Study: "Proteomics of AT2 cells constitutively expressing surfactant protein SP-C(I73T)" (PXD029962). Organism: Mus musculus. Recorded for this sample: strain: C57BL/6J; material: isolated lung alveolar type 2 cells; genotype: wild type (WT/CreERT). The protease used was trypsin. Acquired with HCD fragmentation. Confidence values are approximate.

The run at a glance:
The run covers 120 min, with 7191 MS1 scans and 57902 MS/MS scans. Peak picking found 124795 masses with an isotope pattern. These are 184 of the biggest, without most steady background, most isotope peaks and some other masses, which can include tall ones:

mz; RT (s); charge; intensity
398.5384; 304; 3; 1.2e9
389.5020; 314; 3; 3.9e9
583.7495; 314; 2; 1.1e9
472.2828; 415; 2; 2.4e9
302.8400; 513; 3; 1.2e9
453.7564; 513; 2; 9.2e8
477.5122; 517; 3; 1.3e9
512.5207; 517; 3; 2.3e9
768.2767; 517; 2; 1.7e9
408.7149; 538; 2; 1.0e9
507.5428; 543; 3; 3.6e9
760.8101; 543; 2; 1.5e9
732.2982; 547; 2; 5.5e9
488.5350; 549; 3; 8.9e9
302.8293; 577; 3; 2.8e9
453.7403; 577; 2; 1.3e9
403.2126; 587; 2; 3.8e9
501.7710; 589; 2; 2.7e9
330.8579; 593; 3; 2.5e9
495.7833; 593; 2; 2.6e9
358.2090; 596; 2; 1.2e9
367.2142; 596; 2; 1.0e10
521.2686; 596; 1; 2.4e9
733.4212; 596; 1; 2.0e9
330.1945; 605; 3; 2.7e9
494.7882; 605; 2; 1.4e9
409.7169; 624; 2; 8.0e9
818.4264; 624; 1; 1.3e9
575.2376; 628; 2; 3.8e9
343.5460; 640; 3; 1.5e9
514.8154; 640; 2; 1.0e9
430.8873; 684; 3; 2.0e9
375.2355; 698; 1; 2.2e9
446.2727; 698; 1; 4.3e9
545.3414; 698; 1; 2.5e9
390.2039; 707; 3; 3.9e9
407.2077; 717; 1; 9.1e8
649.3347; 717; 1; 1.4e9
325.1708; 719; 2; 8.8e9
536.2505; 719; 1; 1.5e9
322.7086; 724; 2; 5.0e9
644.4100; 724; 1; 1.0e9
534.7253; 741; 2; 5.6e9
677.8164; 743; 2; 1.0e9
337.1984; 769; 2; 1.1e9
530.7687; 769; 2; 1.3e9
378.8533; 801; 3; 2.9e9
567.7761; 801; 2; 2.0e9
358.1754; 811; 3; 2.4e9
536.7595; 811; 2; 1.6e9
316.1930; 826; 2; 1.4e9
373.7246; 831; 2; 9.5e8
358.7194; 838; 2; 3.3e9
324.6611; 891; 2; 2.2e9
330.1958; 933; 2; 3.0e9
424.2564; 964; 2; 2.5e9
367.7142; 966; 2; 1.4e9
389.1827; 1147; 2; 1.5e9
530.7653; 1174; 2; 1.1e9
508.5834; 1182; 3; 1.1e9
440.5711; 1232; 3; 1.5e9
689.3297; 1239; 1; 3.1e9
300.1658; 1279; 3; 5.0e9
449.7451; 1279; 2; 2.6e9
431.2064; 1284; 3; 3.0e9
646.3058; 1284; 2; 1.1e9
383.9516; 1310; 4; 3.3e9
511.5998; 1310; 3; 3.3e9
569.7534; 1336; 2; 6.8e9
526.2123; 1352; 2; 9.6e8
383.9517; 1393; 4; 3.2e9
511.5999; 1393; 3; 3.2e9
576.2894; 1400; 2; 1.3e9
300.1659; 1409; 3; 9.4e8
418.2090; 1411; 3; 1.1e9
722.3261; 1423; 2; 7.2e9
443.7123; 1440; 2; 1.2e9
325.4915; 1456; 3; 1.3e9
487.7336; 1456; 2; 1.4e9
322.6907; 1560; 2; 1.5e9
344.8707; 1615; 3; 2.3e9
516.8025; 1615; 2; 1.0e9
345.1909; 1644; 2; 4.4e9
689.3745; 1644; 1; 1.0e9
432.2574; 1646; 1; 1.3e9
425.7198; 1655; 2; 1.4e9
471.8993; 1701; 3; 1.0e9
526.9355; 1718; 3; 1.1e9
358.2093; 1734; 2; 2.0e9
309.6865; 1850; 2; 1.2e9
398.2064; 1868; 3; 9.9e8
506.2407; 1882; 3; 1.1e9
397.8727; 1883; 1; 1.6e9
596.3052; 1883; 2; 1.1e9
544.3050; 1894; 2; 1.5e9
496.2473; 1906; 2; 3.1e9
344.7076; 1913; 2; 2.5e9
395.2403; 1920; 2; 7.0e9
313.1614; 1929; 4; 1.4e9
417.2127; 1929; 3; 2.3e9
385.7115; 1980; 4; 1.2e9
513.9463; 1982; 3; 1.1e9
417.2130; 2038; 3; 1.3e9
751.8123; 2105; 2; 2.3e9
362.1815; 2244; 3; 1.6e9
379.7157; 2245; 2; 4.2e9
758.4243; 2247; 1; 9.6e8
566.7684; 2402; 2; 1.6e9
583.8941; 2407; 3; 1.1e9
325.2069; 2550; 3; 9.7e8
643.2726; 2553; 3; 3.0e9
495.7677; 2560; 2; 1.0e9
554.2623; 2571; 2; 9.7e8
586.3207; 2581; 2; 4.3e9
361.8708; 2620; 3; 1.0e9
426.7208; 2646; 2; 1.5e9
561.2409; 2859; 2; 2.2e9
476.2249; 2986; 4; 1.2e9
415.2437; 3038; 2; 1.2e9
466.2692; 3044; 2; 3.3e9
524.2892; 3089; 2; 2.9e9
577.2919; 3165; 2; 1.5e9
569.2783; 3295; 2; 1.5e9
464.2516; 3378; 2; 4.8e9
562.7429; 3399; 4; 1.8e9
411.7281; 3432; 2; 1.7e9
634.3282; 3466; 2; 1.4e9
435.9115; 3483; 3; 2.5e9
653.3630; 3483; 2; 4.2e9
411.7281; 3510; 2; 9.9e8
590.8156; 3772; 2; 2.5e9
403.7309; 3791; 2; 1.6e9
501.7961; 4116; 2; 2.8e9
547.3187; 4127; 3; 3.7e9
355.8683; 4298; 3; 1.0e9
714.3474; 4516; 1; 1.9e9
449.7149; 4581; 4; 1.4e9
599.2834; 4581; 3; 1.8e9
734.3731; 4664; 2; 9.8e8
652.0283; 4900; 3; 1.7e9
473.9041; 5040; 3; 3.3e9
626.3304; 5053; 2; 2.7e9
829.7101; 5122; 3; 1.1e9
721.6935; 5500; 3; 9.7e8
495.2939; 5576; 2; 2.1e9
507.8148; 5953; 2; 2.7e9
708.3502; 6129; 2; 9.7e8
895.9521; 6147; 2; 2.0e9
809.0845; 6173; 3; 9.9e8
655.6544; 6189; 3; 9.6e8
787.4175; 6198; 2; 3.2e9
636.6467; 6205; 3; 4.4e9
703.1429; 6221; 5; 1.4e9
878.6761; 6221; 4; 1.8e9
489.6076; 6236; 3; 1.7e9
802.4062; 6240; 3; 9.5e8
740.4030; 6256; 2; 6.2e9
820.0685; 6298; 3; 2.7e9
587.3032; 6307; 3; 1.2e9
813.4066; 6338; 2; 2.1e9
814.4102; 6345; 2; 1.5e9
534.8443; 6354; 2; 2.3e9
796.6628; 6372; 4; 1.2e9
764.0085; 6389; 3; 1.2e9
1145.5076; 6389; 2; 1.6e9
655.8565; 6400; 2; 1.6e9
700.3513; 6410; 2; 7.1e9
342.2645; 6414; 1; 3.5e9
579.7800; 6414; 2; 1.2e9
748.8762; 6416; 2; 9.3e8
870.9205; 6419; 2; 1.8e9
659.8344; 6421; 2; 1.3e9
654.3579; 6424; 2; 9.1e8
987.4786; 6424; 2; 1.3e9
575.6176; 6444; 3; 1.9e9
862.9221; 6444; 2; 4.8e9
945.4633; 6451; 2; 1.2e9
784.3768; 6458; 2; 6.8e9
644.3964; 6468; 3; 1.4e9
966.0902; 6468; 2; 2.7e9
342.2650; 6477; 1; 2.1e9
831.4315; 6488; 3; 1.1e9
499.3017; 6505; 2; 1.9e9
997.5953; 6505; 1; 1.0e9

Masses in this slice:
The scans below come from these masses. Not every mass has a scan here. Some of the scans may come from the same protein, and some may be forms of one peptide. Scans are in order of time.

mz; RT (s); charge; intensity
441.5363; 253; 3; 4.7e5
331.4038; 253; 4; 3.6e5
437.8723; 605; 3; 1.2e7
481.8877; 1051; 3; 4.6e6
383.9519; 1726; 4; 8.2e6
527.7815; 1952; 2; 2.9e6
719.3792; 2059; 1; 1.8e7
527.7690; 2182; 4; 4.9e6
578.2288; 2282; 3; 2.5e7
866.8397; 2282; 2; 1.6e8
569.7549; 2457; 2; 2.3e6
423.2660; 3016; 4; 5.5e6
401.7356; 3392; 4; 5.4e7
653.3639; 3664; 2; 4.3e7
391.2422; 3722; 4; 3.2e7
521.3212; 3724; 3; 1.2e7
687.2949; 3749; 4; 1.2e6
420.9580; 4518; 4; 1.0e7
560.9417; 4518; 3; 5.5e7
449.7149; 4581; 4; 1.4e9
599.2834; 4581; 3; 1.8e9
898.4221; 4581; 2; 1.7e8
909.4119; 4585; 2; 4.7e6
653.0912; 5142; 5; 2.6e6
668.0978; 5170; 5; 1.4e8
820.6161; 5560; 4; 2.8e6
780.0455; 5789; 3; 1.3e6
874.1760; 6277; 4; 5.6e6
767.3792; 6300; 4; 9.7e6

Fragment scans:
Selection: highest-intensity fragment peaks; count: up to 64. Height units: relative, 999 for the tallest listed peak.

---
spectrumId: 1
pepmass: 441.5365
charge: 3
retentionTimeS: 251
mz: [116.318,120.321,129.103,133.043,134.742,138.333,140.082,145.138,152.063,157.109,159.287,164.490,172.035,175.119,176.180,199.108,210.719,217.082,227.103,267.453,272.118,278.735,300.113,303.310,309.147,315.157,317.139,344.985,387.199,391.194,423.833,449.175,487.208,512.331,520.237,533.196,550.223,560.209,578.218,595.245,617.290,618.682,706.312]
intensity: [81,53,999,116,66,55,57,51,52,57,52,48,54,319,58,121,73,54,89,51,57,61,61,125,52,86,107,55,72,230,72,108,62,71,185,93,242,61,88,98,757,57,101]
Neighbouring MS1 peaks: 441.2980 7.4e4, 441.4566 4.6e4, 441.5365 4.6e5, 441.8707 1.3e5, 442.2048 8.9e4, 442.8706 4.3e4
Peak identities: 175.119: y1 +R, 391.194: y3 +SE, 520.237: y4 +E, 617.290: y5 +P, 309.147: y5++, 317.139: b2 +RC(cam), 578.218: b4 +C(cam)T, 706.312: b5 +K, 157.109: y1-H2O, 300.113: b2-NH3, 560.209: b4-H2O, 449.175: a3, 550.223: a4, 133.043: imm(C(cam))
Best hit: RC(cam)C(cam)TKPESER
Confidence: very high
Lower-ranked matches: -

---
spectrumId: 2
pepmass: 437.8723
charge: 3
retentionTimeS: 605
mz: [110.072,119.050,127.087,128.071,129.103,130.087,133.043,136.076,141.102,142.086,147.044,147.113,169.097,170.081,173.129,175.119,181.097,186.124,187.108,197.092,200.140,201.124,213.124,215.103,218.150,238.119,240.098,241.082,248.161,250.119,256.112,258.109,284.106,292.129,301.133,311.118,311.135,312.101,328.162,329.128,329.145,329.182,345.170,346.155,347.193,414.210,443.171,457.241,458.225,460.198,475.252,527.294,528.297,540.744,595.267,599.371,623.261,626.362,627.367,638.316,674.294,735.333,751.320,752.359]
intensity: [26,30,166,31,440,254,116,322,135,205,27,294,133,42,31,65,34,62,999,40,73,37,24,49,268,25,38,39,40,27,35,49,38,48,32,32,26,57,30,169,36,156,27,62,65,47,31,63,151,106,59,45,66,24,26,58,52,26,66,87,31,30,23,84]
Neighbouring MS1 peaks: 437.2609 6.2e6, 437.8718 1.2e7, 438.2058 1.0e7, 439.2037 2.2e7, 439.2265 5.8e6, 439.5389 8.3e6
Peak identities: 147.113: y1 +K, 218.150: y2 +A, 347.193: y3 +E, 475.252: y4 +Q, 638.316: y5 +Y, 752.359: y6 +N, 215.103: b2 +DV, 674.294: b5 +C(cam)K(cam)N, 129.103: y1-H2O, 130.087: y1-NH3, 200.140: y2-H2O, 201.124: y2-NH3, 329.182: y3-H2O, 457.241: y4-H2O, 458.225: y4-NH3, 735.333: y6-NH3, 540.744: y8-NH3++, 197.092: b2-H2O, 187.108: a2, 240.098: int(QE-H2O), 258.109: int(QE), 292.129: int(YQ), 311.135: int(QEA-H2O), 329.145: int(QEA), 346.155: int(C(cam)K(cam)), 460.198: int(C(cam)K(cam)N), 623.261: int(C(cam)K(cam)NY), 133.043: imm(C(cam)), 136.076: imm(Y)
Best hit: DVC(cam)K(cam)NYQEAK
Confidence: high
Lower-ranked matches: -

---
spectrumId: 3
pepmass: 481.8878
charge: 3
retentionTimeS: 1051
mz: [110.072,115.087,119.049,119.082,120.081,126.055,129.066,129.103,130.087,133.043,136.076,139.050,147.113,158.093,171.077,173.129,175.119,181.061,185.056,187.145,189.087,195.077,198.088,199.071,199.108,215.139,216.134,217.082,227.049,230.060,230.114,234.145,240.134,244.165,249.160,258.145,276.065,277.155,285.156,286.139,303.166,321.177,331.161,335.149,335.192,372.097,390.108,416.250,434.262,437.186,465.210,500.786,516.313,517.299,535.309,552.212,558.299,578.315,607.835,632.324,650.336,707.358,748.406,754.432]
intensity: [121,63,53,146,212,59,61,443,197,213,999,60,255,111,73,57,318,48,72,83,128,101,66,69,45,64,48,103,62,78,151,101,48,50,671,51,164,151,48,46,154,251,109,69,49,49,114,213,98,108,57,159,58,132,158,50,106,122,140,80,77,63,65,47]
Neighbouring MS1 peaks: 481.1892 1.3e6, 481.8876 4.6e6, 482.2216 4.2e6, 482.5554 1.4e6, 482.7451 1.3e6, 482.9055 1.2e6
Peak identities: 147.113: y1 +K, 234.145: y2 +S, 321.177: y3 +S, 434.262: y4 +I, 535.309: y5 +T, 650.336: y6 +D, 277.155: b2 +YI, 437.186: b3 +C(cam), 552.212: b4 +D, 129.103: y1-H2O, 130.087: y1-NH3, 216.134: y2-H2O, 303.166: y3-H2O, 416.250: y4-H2O, 517.299: y5-H2O, 632.324: y6-H2O, 249.160: a2, 187.145: int(TI-CO), 189.087: int(DT-CO), 199.071: int(DT-H2O), 215.139: int(TI), 217.082: int(DT), 276.065: int(C(cam)D), 390.108: int(C(cam)DN), 133.043: imm(C(cam)), 136.076: imm(Y)
Best hit: YIC(cam)DNQDTISSK
Confidence: very high
Lower-ranked matches: -

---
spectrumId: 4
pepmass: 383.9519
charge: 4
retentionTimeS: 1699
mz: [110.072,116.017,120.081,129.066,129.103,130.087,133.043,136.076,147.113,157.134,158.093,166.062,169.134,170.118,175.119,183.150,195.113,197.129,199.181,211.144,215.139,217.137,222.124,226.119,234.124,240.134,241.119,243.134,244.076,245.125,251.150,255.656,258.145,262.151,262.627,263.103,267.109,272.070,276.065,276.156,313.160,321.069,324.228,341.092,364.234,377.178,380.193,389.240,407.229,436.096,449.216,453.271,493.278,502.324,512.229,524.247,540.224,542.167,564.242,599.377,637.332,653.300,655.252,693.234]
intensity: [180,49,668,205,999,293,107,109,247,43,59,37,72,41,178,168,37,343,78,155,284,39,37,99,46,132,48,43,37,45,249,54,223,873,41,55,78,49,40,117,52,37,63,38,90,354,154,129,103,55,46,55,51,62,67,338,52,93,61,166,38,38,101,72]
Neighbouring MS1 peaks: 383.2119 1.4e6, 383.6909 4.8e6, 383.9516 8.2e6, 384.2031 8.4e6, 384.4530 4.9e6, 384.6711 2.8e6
Peak identities: 147.113: y1 +K, 276.156: y2 +E, 389.240: y3 +L, 502.324: y4 +L, 599.377: y5 +P, 129.103: y1-H2O, 130.087: y1-NH3, 258.145: y2-H2O, 133.043: imm(C(cam))
Best hit: LKEC(cam)C(cam)DKPLLEK
Confidence: high
Lower-ranked matches: -

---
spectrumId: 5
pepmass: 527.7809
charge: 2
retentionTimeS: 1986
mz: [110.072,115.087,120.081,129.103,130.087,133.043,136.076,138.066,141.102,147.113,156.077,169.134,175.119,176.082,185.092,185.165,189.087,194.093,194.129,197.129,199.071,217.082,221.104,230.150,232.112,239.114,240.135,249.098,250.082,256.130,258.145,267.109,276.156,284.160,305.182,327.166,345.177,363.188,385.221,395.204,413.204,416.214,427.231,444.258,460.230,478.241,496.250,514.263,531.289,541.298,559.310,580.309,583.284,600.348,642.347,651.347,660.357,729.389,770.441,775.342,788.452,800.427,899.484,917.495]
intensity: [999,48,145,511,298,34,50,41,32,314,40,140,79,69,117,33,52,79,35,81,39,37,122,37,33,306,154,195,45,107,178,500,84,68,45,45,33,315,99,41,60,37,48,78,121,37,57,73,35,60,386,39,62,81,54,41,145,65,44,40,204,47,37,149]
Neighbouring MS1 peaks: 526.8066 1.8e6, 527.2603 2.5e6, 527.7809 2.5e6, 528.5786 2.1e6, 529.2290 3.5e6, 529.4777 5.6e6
Peak identities: 147.113: y1 +K, 276.156: y2 +E, 363.188: y3 +S, 559.310: y5 +PV, 660.357: y6 +T, 788.452: y7 +K, 917.495: y8 +E, 267.109: b2 +HE, 395.204: b3 +K, 496.250: b4 +T, 129.103: y1-H2O, 130.087: y1-NH3, 258.145: y2-H2O, 345.177: y3-H2O, 541.298: y5-H2O, 642.347: y6-H2O, 770.441: y7-H2O, 899.484: y8-H2O, 249.098: b2-H2O, 478.241: b4-H2O, 239.114: a2, 169.134: int(PV-CO), 189.087: int(SE-CO), 197.129: int(PV), 199.071: int(SE-H2O), 217.082: int(SE), 230.150: int(KT), 284.160: int(PVS), 413.204: int(PVSE), 110.072: imm(H)
Best hit: HEKTPVSEK
Confidence: very high
Lower-ranked matches: -

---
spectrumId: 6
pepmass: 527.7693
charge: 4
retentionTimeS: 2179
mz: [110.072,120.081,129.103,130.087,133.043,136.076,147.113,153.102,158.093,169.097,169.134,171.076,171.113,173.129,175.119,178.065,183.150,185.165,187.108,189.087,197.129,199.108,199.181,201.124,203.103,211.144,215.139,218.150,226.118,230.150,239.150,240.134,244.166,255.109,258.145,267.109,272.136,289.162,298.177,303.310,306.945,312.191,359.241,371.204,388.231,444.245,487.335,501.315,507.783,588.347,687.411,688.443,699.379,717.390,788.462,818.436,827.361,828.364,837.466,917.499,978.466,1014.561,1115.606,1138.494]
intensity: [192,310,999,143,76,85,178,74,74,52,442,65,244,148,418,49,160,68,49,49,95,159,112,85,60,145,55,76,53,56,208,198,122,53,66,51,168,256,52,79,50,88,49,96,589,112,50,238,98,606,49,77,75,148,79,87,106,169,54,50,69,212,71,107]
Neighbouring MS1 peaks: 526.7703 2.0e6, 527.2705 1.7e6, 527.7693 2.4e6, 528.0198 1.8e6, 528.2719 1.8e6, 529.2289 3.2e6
Peak identities: 175.119: y1 +R, 289.162: y2 +N, 388.231: y3 +V, 501.315: y4 +L, 588.347: y5 +S, 717.390: y6 +E, 818.436: y7 +T, 978.466: y8 +C(cam), 1138.494: y9 +C(cam), 199.108: b2 +TP, 298.177: b3 +V, 158.093: y1-NH3, 272.136: y2-NH3, 699.379: y6-H2O, 171.113: a2, 444.245: int(VSEK), 133.043: imm(C(cam))
Best hit: TPVSEKVTKC(cam)C(cam)TESLVNR
Confidence: very high
Lower-ranked matches: -

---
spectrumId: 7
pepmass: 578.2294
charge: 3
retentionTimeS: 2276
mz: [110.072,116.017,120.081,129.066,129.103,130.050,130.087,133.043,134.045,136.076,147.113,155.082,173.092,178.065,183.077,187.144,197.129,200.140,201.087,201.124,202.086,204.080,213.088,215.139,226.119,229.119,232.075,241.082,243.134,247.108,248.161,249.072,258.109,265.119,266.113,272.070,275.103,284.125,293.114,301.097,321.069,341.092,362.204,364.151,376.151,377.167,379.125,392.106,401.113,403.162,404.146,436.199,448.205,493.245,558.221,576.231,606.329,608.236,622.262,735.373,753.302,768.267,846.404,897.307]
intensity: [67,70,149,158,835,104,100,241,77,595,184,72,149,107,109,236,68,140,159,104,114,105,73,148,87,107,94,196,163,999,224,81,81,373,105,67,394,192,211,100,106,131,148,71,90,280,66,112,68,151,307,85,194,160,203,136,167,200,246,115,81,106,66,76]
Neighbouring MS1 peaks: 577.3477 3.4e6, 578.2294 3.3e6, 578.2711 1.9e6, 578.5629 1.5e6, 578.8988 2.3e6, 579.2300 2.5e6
Peak identities: 134.045: y1 +D, 249.072: y2 +D, 377.167: y3 +K, 448.205: y4 +A, 608.236: y5 +C(cam), 768.267: y6 +C(cam), 897.307: y7 +E, 293.114: b2 +EY, 275.103: b2-H2O, 404.146: b3-H2O, 576.231: b5-H2O, 265.119: a2, 364.151: int(YEA), 392.106: int(C(cam)C(cam)A), 133.043: imm(C(cam)), 136.076: imm(Y)
Best hit: EYEATLEEC(cam)C(cam)AKDD
Confidence: very high
Lower-ranked matches: -

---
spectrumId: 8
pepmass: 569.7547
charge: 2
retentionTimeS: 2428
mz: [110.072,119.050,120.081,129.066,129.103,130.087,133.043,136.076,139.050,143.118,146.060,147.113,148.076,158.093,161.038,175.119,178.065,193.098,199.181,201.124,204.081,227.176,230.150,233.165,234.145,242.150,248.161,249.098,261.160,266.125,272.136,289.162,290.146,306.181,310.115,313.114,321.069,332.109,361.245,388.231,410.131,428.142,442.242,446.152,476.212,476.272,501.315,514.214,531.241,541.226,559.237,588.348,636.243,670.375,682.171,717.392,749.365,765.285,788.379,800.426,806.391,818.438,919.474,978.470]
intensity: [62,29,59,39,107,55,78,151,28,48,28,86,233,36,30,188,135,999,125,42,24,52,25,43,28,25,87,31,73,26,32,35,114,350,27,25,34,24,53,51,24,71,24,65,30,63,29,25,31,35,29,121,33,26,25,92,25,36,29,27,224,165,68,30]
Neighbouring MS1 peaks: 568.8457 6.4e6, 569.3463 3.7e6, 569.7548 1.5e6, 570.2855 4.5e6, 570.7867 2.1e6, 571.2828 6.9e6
Relative to scan 6, this peptide measures about 969.55 Da lighter. Recurring here: that scan's y1, y2, y3, y4, y5, y6, y7 and y8.
Peak identities: 175.119: y1 +R, 289.162: y2 +N, 388.231: y3 +V, 501.315: y4 +L, 588.348: y5 +S, 717.392: y6 +E, 818.438: y7 +T, 978.470: y8 +C(cam), 321.069: b2 +C(cam)C(cam), 158.093: y1-NH3, 272.136: y2-NH3, 800.426: y7-H2O, 133.043: a1
Best hit: C(cam)C(cam)TESLVNR
Confidence: very high
Lower-ranked matches: -

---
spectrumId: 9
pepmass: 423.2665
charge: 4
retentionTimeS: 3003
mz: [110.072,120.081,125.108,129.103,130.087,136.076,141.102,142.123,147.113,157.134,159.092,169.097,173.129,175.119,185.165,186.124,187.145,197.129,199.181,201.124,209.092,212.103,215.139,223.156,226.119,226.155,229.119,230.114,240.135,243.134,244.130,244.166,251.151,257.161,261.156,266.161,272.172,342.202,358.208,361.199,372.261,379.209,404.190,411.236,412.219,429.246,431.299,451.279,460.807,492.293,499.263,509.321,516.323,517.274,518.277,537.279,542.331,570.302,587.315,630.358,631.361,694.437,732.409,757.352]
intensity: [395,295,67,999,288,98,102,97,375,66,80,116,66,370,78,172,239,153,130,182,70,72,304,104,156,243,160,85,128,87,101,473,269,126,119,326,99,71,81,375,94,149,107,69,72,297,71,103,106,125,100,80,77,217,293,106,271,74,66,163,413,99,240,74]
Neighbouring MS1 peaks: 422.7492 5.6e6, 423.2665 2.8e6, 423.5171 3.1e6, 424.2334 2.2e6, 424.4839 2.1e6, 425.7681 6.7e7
Peak identities: 147.113: y1 +K, 244.166: y2 +P, 372.261: y3 +K, 509.321: y4 +H, 694.437: y5 +K(cam), 460.807: y7++ +LL, 257.161: b2 +KQ, 358.208: b3 +T, 429.246: b4 +A, 542.331: b5 +L, 129.103: y1-H2O, 130.087: y1-NH3, 226.155: y2-H2O, 492.293: y4-NH3, 516.323: y8-H2O++, 240.135: b2-NH3, 120.081: b2-H2O++, 411.236: b4-H2O, 412.219: b4-NH3, 342.202: int(LVE), 451.279: int(K(cam)HK), 110.072: imm(H)
Best hit: KQTALVELLK(cam)HKPK
Confidence: moderate
Lower-ranked matches: -

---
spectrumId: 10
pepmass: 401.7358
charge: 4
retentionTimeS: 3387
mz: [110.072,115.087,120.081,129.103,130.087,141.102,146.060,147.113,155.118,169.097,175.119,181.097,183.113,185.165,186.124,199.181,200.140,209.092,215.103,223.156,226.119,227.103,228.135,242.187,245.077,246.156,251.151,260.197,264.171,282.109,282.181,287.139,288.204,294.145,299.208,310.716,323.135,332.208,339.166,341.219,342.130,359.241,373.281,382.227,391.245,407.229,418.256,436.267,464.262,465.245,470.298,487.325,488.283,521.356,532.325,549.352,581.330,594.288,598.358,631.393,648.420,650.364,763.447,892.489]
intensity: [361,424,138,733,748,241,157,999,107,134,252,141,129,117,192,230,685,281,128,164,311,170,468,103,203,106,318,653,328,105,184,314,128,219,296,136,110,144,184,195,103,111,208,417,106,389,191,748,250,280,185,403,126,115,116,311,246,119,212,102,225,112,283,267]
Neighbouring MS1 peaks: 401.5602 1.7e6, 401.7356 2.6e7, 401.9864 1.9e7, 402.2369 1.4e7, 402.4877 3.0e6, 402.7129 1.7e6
Peak identities: 147.113: y1 +K, 260.197: y2 +I, 373.281: y3 +L, 487.325: y4 +N, 299.208: b2 +LK(cam), 436.267: b3 +H, 549.352: b4 +L, 648.420: b5 +V, 763.447: b6 +D, 382.227: b6++, 892.489: b7 +E, 129.103: y1-H2O, 130.087: y1-NH3, 242.187: y2-H2O, 470.298: y4-NH3, 598.358: y5-NH3, 282.181: b2-NH3, 141.102: b2-H2O++, 418.256: b3-H2O, 532.325: b4-NH3, 631.393: b5-NH3, 521.356: a4, 200.140: int(NL-CO), 209.092: int(EP-H2O), 215.103: int(VD), 223.156: int(HL-CO), 226.119: int(PQ), 227.103: int(EP), 228.135: int(NL), 245.077: int(DE), 251.151: int(HL), 341.219: int(NLI), 342.130: int(DEP), 465.245: int(HLVD), 110.072: imm(H)
Best hit: LK(cam)HLVDEPQNLIK
Confidence: low
Lower-ranked matches: (cam)-LKHLVDEPQNLIK (very low)

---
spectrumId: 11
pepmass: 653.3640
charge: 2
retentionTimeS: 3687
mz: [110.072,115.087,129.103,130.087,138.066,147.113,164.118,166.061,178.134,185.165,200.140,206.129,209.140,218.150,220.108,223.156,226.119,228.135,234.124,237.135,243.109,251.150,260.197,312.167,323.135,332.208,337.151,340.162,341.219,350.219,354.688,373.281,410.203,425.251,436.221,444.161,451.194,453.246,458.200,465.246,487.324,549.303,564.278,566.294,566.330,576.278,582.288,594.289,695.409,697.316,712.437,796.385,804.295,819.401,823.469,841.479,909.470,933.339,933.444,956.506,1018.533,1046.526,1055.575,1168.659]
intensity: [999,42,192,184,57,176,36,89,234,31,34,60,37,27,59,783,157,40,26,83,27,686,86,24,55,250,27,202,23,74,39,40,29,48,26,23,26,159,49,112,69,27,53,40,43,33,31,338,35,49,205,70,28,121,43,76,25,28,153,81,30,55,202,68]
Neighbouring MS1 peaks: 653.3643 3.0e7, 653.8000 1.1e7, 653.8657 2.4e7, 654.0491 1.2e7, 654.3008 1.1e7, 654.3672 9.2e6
Peak identities: 147.113: y1 +K, 260.197: y2 +I, 373.281: y3 +L, 487.324: y4 +N, 712.437: y6 +PQ, 841.479: y7 +E, 956.506: y8 +D, 1055.575: y9 +V, 1168.659: y10 +L, 251.150: b2 +HL, 350.219: b3 +V, 465.246: b4 +D, 594.289: b5 +E, 819.401: b7 +PQ, 410.203: b7++, 933.444: b8 +N, 1046.526: b9 +L, 129.103: y1-H2O, 130.087: y1-NH3, 695.409: y6-NH3, 823.469: y7-H2O, 332.208: b3-H2O, 576.278: b5-H2O, 223.156: a2, 566.294: a5, 1018.533: a9, 200.140: int(NL-CO), 226.119: int(PQ), 228.135: int(NL), 243.109: int(QN), 340.162: int(PQN), 341.219: int(NLI), 453.246: int(PQNL), 566.330: int(PQNLI), 110.072: imm(H)
Best hit: HLVDEPQNLIK
Confidence: very high
Lower-ranked matches: -

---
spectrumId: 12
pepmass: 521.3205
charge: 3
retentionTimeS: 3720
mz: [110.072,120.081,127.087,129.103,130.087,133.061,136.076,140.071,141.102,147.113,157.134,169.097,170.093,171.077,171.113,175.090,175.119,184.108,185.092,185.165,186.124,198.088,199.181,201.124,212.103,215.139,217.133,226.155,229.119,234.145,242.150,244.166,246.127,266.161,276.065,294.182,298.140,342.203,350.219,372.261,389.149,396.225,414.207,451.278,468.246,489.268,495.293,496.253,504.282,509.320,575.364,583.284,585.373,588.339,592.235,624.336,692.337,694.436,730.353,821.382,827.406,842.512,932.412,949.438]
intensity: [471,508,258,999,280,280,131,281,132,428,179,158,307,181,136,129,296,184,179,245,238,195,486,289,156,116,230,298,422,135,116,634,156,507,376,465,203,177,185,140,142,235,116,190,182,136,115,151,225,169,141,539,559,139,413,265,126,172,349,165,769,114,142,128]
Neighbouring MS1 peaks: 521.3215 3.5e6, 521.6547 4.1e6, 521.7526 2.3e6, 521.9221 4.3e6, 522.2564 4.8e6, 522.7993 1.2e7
Peak identities: 147.113: y1 +K, 244.166: y2 +P, 372.261: y3 +K, 509.320: y4 +H, 694.436: y5 +K(cam), 129.103: y1-H2O, 130.087: y1-NH3, 226.155: y2-H2O, 212.103: b2-H2O, 396.225: b4-H2O, 495.293: b5-H2O, 624.336: b6-H2O, 110.072: imm(H)
Best hit: QTALVELLK(cam)HKPK
Confidence: low
Lower-ranked matches: -

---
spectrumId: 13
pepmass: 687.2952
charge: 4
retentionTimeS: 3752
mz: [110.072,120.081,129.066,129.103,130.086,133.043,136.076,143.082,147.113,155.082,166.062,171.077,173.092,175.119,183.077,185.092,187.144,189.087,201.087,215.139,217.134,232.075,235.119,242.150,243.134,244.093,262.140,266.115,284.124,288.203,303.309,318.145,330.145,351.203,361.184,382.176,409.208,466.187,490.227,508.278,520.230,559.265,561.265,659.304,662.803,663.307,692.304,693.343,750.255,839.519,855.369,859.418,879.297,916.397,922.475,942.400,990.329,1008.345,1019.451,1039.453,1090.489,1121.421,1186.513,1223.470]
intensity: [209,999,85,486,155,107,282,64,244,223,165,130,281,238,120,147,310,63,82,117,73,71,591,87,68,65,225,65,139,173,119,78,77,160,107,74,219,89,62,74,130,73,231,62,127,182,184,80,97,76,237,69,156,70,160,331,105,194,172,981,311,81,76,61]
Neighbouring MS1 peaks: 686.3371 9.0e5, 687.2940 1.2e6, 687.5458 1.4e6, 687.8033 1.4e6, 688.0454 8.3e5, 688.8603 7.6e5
Peak identities: 147.113: y1 +K, 262.140: y2 +D, 409.208: y3 +F, 508.278: y4 +V, 859.418: y7 +YST, 1019.451: y8 +C(cam), 1090.489: y9 +A, 662.803: y11++ +PH, 201.087: b2 +EA, 129.103: y1-H2O, 130.086: y1-NH3, 183.077: b2-H2O, 284.124: b3-H2O, 173.092: a2, 466.187: int(PHAC(cam)), 110.072: imm(H), 120.081: imm(F), 133.043: imm(C(cam)), 136.076: imm(Y), 663.307: y11++ isotope
Best hit: EATLEEC(cam)C(cam)AKDDPHAC(cam)YSTVFDK
Confidence: high
Lower-ranked matches: -

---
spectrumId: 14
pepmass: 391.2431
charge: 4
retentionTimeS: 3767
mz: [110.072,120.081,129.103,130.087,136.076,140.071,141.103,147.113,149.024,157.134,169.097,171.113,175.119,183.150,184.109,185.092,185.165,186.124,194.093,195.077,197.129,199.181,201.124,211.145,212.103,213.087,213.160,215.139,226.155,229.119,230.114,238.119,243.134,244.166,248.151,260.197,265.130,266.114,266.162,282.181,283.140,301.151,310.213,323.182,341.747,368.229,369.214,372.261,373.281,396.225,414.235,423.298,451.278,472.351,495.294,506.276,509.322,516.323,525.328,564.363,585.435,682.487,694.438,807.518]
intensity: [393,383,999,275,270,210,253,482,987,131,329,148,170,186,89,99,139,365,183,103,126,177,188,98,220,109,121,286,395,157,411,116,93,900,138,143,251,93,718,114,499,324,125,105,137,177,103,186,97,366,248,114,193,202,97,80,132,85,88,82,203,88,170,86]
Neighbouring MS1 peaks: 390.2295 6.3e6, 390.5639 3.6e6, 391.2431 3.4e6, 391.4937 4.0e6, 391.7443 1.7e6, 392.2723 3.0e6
Peak identities: 147.113: y1 +K, 244.166: y2 +P, 372.261: y3 +K, 509.322: y4 +H, 694.438: y5 +K(cam), 807.518: y6 +L, 525.328: y8++ +EL, 230.114: b2 +QT, 301.151: b3 +A, 414.235: b4 +L, 129.103: y1-H2O, 130.087: y1-NH3, 226.155: y2-H2O, 516.323: y8-H2O++, 212.103: b2-H2O, 213.087: b2-NH3, 283.140: b3-H2O, 396.225: b4-H2O, 495.294: b5-H2O, 451.278: int(K(cam)HK), 564.363: int(LK(cam)HK), 110.072: imm(H)
Best hit: QTALVELLK(cam)HKPK
Confidence: moderate
Lower-ranked matches: -

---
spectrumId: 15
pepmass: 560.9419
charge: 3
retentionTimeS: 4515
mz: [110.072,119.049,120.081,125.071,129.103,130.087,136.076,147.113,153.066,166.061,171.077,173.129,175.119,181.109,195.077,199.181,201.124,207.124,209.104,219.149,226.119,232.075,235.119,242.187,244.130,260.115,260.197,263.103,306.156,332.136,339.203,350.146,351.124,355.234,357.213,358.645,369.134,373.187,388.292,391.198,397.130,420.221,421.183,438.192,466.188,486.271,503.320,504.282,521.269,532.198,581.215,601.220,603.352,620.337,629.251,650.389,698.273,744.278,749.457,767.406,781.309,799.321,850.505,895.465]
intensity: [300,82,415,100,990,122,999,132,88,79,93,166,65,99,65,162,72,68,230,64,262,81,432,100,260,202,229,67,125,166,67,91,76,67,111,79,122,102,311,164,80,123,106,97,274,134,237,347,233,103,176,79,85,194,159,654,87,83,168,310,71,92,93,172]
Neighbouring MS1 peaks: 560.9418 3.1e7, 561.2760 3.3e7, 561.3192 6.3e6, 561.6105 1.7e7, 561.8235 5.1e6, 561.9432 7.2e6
Peak identities: 147.113: y1 +K, 260.197: y2 +L, 388.292: y3 +K, 503.320: y4 +D, 650.389: y5 +F, 749.457: y6 +V, 850.505: y7 +T, 350.146: b3 +DPH, 421.183: b4 +A, 581.215: b5 +C(cam), 744.278: b6 +Y, 129.103: y1-H2O, 130.087: y1-NH3, 242.187: y2-H2O, 195.077: b2-H2O, 332.136: b3-H2O, 306.156: int(PHA), 357.213: int(DKL), 369.134: int(HAC(cam)), 391.198: int(FDK), 466.188: int(PHAC(cam)), 504.282: int(FDKL), 532.198: int(HAC(cam)Y), 629.251: int(PHAC(cam)Y), 110.072: imm(H), 120.081: imm(F), 136.076: imm(Y)
Best hit: DPHAC(cam)YSTVFDKLK
Confidence: very high
Lower-ranked matches: -

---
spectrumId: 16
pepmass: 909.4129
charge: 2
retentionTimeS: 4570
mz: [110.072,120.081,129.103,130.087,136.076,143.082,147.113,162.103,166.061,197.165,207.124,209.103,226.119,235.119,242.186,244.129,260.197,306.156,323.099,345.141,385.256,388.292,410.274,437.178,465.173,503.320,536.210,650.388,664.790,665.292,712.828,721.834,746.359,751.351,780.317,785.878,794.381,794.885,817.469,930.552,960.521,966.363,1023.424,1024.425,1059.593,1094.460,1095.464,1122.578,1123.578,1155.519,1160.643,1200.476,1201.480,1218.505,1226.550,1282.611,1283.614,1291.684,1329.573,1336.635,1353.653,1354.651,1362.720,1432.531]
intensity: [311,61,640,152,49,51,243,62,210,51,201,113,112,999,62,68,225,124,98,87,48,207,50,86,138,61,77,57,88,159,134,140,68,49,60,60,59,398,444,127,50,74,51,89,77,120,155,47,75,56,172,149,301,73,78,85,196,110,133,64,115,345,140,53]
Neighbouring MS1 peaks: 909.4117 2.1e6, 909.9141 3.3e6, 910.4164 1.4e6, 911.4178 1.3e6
Peak identities: nothing assigned
Best hit: no confident match

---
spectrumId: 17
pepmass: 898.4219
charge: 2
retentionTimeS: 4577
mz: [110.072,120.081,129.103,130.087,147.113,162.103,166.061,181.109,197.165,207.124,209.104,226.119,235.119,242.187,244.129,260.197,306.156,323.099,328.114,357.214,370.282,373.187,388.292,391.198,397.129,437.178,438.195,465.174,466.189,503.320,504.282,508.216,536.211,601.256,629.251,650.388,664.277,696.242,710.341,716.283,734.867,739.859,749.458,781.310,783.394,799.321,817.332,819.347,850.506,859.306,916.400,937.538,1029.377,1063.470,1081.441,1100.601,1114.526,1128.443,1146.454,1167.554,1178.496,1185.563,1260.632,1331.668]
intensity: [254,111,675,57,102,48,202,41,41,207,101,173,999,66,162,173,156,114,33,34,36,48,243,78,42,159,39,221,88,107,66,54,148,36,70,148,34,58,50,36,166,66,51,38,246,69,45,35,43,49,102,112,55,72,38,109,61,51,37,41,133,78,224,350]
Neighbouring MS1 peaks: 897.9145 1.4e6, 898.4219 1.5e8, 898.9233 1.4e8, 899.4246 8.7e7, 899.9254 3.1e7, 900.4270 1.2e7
Against scan 15, the neutral mass is about 115.03 Da heavier. The peaks in common include scan 15's y1, y2, y3, y4, y5, y6 and y7. Shifted by that mass: scan 15's b3 to 465.174 (b4 here), b4 to 536.211 (b5 here), b5 to 696.242 (b6 here), b6 to 859.306 (b7 here).
Peak identities: 147.113: y1 +K, 260.197: y2 +L, 388.292: y3 +K, 503.320: y4 +D, 650.388: y5 +F, 749.458: y6 +V, 850.506: y7 +T, 937.538: y8 +S, 1100.601: y9 +Y, 1260.632: y10 +C(cam), 1331.668: y11 +A, 734.867: y12++ +H, 783.394: y13++ +P, 328.114: b3 +DDP, 465.174: b4 +H, 536.211: b5 +A, 696.242: b6 +C(cam), 859.306: b7 +Y, 1146.454: b10 +STV, 129.103: y1-H2O, 130.087: y1-NH3, 242.187: y2-H2O, 370.282: y3-H2O, 1029.377: b9-H2O, 1128.443: b10-H2O, 437.178: a4, 508.216: a5, 181.109: int(HA-CO), 207.124: int(PH-CO), 209.104: int(HA), 235.119: int(PH), 244.129: int(DK), 306.156: int(PHA), 357.214: int(DKL), 391.198: int(FDK), 466.189: int(PHAC(cam)), 504.282: int(FDKL), 629.251: int(PHAC(cam)Y), 716.283: int(PHAC(cam)YS), 110.072: imm(H), 120.081: imm(F)
Best hit: DDPHAC(cam)YSTVFDKLK
Confidence: very high
Lower-ranked matches: -

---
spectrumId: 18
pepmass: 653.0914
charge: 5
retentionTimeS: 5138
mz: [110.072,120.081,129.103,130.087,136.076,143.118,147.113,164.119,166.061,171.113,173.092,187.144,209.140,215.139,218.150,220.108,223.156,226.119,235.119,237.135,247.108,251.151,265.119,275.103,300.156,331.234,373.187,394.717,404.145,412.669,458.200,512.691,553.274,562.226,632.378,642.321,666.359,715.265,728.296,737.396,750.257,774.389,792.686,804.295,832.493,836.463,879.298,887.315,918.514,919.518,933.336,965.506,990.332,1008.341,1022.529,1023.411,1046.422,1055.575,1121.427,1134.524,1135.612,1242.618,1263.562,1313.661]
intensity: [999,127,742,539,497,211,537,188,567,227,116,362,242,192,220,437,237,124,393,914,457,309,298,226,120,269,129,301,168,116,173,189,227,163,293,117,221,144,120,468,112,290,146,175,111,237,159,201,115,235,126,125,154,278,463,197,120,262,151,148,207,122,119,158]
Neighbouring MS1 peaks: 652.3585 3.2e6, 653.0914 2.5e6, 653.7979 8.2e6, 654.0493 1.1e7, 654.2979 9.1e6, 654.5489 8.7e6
Peak identities: 147.113: y1 +K, 632.378: y5, 832.493: y7 +TV, 919.518: y8 +S, 1242.618: y10 +C(cam)Y, 1313.661: y11 +A, 774.389: y13++ +PH, 129.103: y1-H2O, 130.087: y1-NH3, 275.103: b2-H2O, 404.145: b3-H2O, 265.119: a2, 373.187: int(FD(-h2o)K), 110.072: imm(H), 120.081: imm(F), 136.076: imm(Y)
Best hit: EYEATLEEC(cam)C(cam)AKDDPHAC(cam)YSTVFD(-h2o)KLK
Confidence: very low
Lower-ranked matches: -

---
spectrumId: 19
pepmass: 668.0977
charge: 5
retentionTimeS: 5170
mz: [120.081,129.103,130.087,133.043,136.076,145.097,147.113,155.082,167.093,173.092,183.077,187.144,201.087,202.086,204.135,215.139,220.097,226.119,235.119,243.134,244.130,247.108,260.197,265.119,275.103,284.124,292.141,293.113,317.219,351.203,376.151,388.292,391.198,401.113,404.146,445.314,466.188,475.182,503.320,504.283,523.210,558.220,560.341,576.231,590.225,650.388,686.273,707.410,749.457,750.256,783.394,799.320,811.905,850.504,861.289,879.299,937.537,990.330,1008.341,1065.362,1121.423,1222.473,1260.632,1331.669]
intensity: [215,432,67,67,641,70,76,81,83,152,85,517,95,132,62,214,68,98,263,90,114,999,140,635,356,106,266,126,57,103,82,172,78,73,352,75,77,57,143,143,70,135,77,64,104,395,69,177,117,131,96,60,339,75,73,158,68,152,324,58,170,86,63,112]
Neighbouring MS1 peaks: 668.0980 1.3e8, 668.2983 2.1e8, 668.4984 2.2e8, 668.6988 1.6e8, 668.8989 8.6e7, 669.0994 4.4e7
Peak identities: 147.113: y1 +K, 260.197: y2 +L, 388.292: y3 +K, 503.320: y4 +D, 650.388: y5 +F, 749.457: y6 +V, 850.504: y7 +T, 937.537: y8 +S, 1260.632: y10 +C(cam)Y, 1331.669: y11 +A, 811.905: y13++ +PH(cam), 293.113: b2 +EY, 129.103: y1-H2O, 130.087: y1-NH3, 275.103: b2-H2O, 404.146: b3-H2O, 475.182: b4-H2O, 576.231: b5-H2O, 265.119: a2, 391.198: int(FDK), 504.283: int(FDKL), 523.210: int(PH(cam)AC(cam)), 686.273: int(PH(cam)AC(cam)Y), 120.081: imm(F), 133.043: imm(C(cam)), 136.076: imm(Y)
Best hit: EYEATLEEC(cam)C(cam)AKDDPH(cam)AC(cam)YSTVFDKLK
Confidence: very low
Lower-ranked matches: EYEATLEEC(cam)C(cam)AK(cam)DDPHAC(cam)YSTVFDKLK (very low)

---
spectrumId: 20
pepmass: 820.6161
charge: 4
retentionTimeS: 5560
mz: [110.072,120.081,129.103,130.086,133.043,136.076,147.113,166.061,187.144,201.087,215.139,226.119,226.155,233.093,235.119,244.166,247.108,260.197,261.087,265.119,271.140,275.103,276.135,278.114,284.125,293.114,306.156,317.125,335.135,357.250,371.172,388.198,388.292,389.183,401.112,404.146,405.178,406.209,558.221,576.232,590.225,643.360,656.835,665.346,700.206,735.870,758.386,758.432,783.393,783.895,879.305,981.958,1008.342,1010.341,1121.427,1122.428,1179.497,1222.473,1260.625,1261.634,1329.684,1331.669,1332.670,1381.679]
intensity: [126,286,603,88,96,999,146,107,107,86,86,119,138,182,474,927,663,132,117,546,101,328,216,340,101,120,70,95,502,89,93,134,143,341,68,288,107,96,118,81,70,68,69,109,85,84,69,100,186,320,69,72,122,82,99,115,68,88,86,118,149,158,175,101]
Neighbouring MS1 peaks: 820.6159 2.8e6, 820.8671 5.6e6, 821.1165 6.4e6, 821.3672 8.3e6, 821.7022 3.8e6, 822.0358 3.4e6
Compared with scan 17, this peptide measures about 1483.61 Da heavier. Recurring here: that scan's y1, y2, y3, y10, y11 and y13++.
Peak identities: 147.113: y1 +K, 260.197: y2 +L, 388.292: y3 +K, 1260.625: y10, 1331.669: y11 +A, 783.393: y13++ +PH, 293.114: b2 +EY, 129.103: y1-H2O, 130.086: y1-NH3, 275.103: b2-H2O, 404.146: b3-H2O, 576.232: b5-H2O, 265.119: a2, 306.156: int(PHA), 110.072: imm(H), 120.081: imm(F), 133.043: imm(C(cam)), 136.076: imm(Y), 783.895: y13++ isotope, 1261.634: y10 isotope, 1332.670: y11 isotope
Best hit: EYEATLEEC(cam)C(cam)AKDDPHAC(cam)YSTVFDKLK
Confidence: high
Lower-ranked matches: -

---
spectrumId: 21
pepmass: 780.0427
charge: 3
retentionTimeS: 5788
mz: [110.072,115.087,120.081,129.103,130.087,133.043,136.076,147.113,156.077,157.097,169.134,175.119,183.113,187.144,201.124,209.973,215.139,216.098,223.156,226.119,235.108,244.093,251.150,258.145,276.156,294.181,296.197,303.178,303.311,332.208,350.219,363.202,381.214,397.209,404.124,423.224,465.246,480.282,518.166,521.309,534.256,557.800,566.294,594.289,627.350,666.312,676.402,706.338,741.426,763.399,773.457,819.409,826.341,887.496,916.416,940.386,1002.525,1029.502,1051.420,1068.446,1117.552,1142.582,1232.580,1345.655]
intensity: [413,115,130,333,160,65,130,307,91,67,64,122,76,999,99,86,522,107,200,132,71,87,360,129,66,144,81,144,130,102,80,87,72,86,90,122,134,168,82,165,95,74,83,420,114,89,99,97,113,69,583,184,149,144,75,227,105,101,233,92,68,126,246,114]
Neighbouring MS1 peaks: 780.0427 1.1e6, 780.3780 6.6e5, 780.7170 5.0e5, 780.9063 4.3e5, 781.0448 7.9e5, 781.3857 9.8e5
Against scan 11, the neutral mass is about 1032.39 Da heavier. Recurring here: that scan's b2, b3, b4, b5 and y1.
Peak identities: 147.113: y1 +K, 276.156: y2 +E, 423.224: y3 +F, 666.312: y5 +DQ, 826.341: y6 +C(cam), 940.386: y7 +N, 1068.446: y8 +Q, 251.150: b2 +HL, 350.219: b3 +V, 465.246: b4 +D, 594.289: b5 +E, 916.416: b8 +PQN(-nh3), 1029.502: b9 +L, 1142.582: b10 +I, 129.103: y1-H2O, 130.087: y1-NH3, 258.145: y2-H2O, 534.256: y4-NH3, 1051.420: y8-NH3, 332.208: b3-H2O, 223.156: a2, 566.294: a5, 404.124: int(C(cam)DQ), 518.166: int(QNC(cam)D), 110.072: imm(H), 120.081: imm(F), 133.043: imm(C(cam))
Best hit: HLVDEPQN(-nh3)LIKQNC(cam)DQFEK
Confidence: moderate
Lower-ranked matches: HLVDEPQ(-nh3)NLIKQNC(cam)DQFEK (very low)

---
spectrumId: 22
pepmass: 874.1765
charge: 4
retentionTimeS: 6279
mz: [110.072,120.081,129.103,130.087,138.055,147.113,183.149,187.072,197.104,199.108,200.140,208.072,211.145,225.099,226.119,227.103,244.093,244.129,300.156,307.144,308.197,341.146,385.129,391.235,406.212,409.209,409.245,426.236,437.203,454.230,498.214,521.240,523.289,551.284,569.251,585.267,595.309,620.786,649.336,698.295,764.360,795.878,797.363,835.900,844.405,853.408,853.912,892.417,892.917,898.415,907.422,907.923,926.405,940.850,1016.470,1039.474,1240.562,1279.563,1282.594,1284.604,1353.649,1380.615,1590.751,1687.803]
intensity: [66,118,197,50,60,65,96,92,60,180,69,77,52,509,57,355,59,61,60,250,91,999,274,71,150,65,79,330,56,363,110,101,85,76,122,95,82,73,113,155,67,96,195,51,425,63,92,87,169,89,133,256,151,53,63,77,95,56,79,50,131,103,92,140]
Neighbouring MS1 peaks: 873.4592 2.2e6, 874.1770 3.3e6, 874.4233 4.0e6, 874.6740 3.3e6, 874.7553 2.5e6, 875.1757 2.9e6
Peak identities: 147.113: y1 +K, 307.144: y2 +C(cam), 406.212: y3 +V, 521.240: y4 +D, 649.336: y5 +K, 764.360: y6 +D, 1279.563: y11, 1380.615: y12 +T, 1590.751: y14 +PL, 795.878: y14++, 1687.803: y15 +P, 844.405: y15++, 225.099: b2 +SH, 385.129: b3 +C(cam), 498.214: b4 +I, 569.251: b5 +A, 698.295: b6 +E, 797.363: b7 +V, 926.405: b8 +E, 585.267: b10++ +KD, 1240.562: b11 +A, 620.786: b11++, 1353.649: b12 +I, 129.103: y1-H2O, 130.087: y1-NH3, 835.900: y15-NH3++, 197.104: a2, 898.415: a8, 183.149: int(IP-CO), 187.072: int(DA), 199.108: int(PE-CO), 211.145: int(IP), 227.103: int(PE), 244.093: int(EN), 244.129: int(KD), 300.156: int(AEV), 308.197: int(LPP), 341.146: int(PEN), 409.245: int(PPLT), 454.230: int(IPEN), 551.284: int(PENLP), 110.072: imm(H), 120.081: imm(F)
Best hit: SHC(cam)IAEVEKDAIPENLPPLTAD(-h2o)FAEDKDVC(cam)K
Confidence: very low
Lower-ranked matches: SHC(cam)IAEVEKDAIPENLPPLTADFAE(-h2o)DKDVC(cam)K (very low); SHC(cam)IAEVEKDAIPENLPPLT(-h2o)ADFAEDKDVC(cam)K (very low)

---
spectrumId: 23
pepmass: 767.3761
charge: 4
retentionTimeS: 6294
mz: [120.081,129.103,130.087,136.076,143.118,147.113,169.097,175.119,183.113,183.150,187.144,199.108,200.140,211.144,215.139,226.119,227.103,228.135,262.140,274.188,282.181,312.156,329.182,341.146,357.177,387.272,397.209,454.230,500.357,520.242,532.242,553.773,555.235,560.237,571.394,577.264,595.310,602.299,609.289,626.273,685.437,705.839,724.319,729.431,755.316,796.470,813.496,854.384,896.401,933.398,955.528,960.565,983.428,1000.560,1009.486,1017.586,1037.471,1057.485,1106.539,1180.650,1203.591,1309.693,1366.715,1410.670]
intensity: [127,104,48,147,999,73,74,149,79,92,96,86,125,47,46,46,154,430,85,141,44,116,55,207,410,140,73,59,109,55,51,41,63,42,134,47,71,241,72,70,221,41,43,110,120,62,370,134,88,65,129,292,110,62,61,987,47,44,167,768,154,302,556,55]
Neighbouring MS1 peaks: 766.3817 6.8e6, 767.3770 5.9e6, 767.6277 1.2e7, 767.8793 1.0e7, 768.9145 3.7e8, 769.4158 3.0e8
Peak identities: 147.113: y1 +K, 262.140: y2 +D, 609.289: y5 +FAE, 724.319: y6 +D, 896.401: y8 +TA, 1009.486: y9 +L, 1106.539: y10 +P, 553.773: y10++, 1203.591: y11 +P, 602.299: y11++, 555.235: b4, 626.273: b5 +A, 755.316: b6 +E, 854.384: b7 +V, 983.428: b8 +E, 1410.670: b12, 705.839: b12++, 129.103: y1-H2O, 130.087: y1-NH3, 120.081: imm(F)
Best hit: SH(cam)C(cam)IAEVEKDAIPENLPPLTADFAEDK
Confidence: low
Lower-ranked matches: (cam)-SHC(cam)IAEVEKDAIPENLPPLTADFAEDK (very low)

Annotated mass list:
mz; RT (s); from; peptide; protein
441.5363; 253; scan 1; RC(cam)C(cam)TKPESER; ALB of Bos taurus, a contaminant
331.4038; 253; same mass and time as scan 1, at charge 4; RC(cam)C(cam)TKPESER; ALB of Bos taurus, a contaminant
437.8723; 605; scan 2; DVC(cam)K(cam)NYQEAK; ALB of Bos taurus, a contaminant
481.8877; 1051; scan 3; YIC(cam)DNQDTISSK; ALB of Bos taurus, a contaminant
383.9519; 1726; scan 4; LKEC(cam)C(cam)DKPLLEK; ALB of Bos taurus, a contaminant
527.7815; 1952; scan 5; HEKTPVSEK; ALB of Bos taurus, a contaminant
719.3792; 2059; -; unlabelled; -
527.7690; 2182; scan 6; TPVSEKVTKC(cam)C(cam)TESLVNR; ALB of Bos taurus, a contaminant
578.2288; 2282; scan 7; EYEATLEEC(cam)C(cam)AKDD; ALB of Bos taurus, a contaminant
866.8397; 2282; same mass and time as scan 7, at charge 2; EYEATLEEC(cam)C(cam)AKDD; ALB of Bos taurus, a contaminant
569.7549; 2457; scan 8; C(cam)C(cam)TESLVNR; ALB of Bos taurus, a contaminant
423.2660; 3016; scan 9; KQTALVELLK(cam)HKPK (uncertain); ALB of Bos taurus, a contaminant, if the peptide is right
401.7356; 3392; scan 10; LK(cam)HLVDEPQNLIK (only a guess); ALB of Bos taurus, a contaminant, if the peptide is right
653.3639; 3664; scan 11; HLVDEPQNLIK; ALB of Bos taurus, a contaminant
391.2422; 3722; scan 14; QTALVELLK(cam)HKPK (uncertain); ALB of Bos taurus, a contaminant, if the peptide is right
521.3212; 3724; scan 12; QTALVELLK(cam)HKPK (only a guess); ALB of Bos taurus, a contaminant, if the peptide is right
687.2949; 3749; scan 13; EATLEEC(cam)C(cam)AKDDPHAC(cam)YSTVFDK; ALB of Bos taurus, a contaminant
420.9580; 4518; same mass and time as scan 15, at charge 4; DPHAC(cam)YSTVFDKLK; ALB of Bos taurus, a contaminant
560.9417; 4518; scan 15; DPHAC(cam)YSTVFDKLK; ALB of Bos taurus, a contaminant
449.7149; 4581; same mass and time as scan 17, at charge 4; DDPHAC(cam)YSTVFDKLK; ALB of Bos taurus, a contaminant
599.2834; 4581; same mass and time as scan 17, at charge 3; DDPHAC(cam)YSTVFDKLK; ALB of Bos taurus, a contaminant
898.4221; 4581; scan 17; DDPHAC(cam)YSTVFDKLK; ALB of Bos taurus, a contaminant
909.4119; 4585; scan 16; unlabelled; -
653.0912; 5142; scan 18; EYEATLEEC(cam)C(cam)AKDDPHAC(cam)YSTVFD(-h2o)KLK (only a guess); ALB of Bos taurus, a contaminant, if the peptide is right
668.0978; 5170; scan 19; EYEATLEEC(cam)C(cam)AKDDPH(cam)AC(cam)YSTVFDKLK (only a guess); ALB of Bos taurus, a contaminant, if the peptide is right
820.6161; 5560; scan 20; EYEATLEEC(cam)C(cam)AKDDPHAC(cam)YSTVFDKLK; ALB of Bos taurus, a contaminant
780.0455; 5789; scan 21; HLVDEPQN(-nh3)LIKQNC(cam)DQFEK (uncertain); ALB of Bos taurus, a contaminant, if the peptide is right
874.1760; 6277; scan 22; SHC(cam)IAEVEKDAIPENLPPLTAD(-h2o)FAEDKDVC(cam)K (site uncertain); ALB of Bos taurus, a contaminant
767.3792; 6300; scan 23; SH(cam)C(cam)IAEVEKDAIPENLPPLTADFAEDK (uncertain); ALB of Bos taurus, a contaminant, if the peptide is right

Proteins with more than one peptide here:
- Scans 1, 2, 3, 4, 5, 6, 7, 8, 11, 13, 15, 17, 20 and 22: 14 peptides of Albumin (ALB, P02769, Bos taurus), a common contaminant. These scans cover residues 286-346, 375-412, 459-468 and 487-507 of its 607 residues. Scans 9, 10, 12, 14, 18, 19, 21 and 23 may belong here too.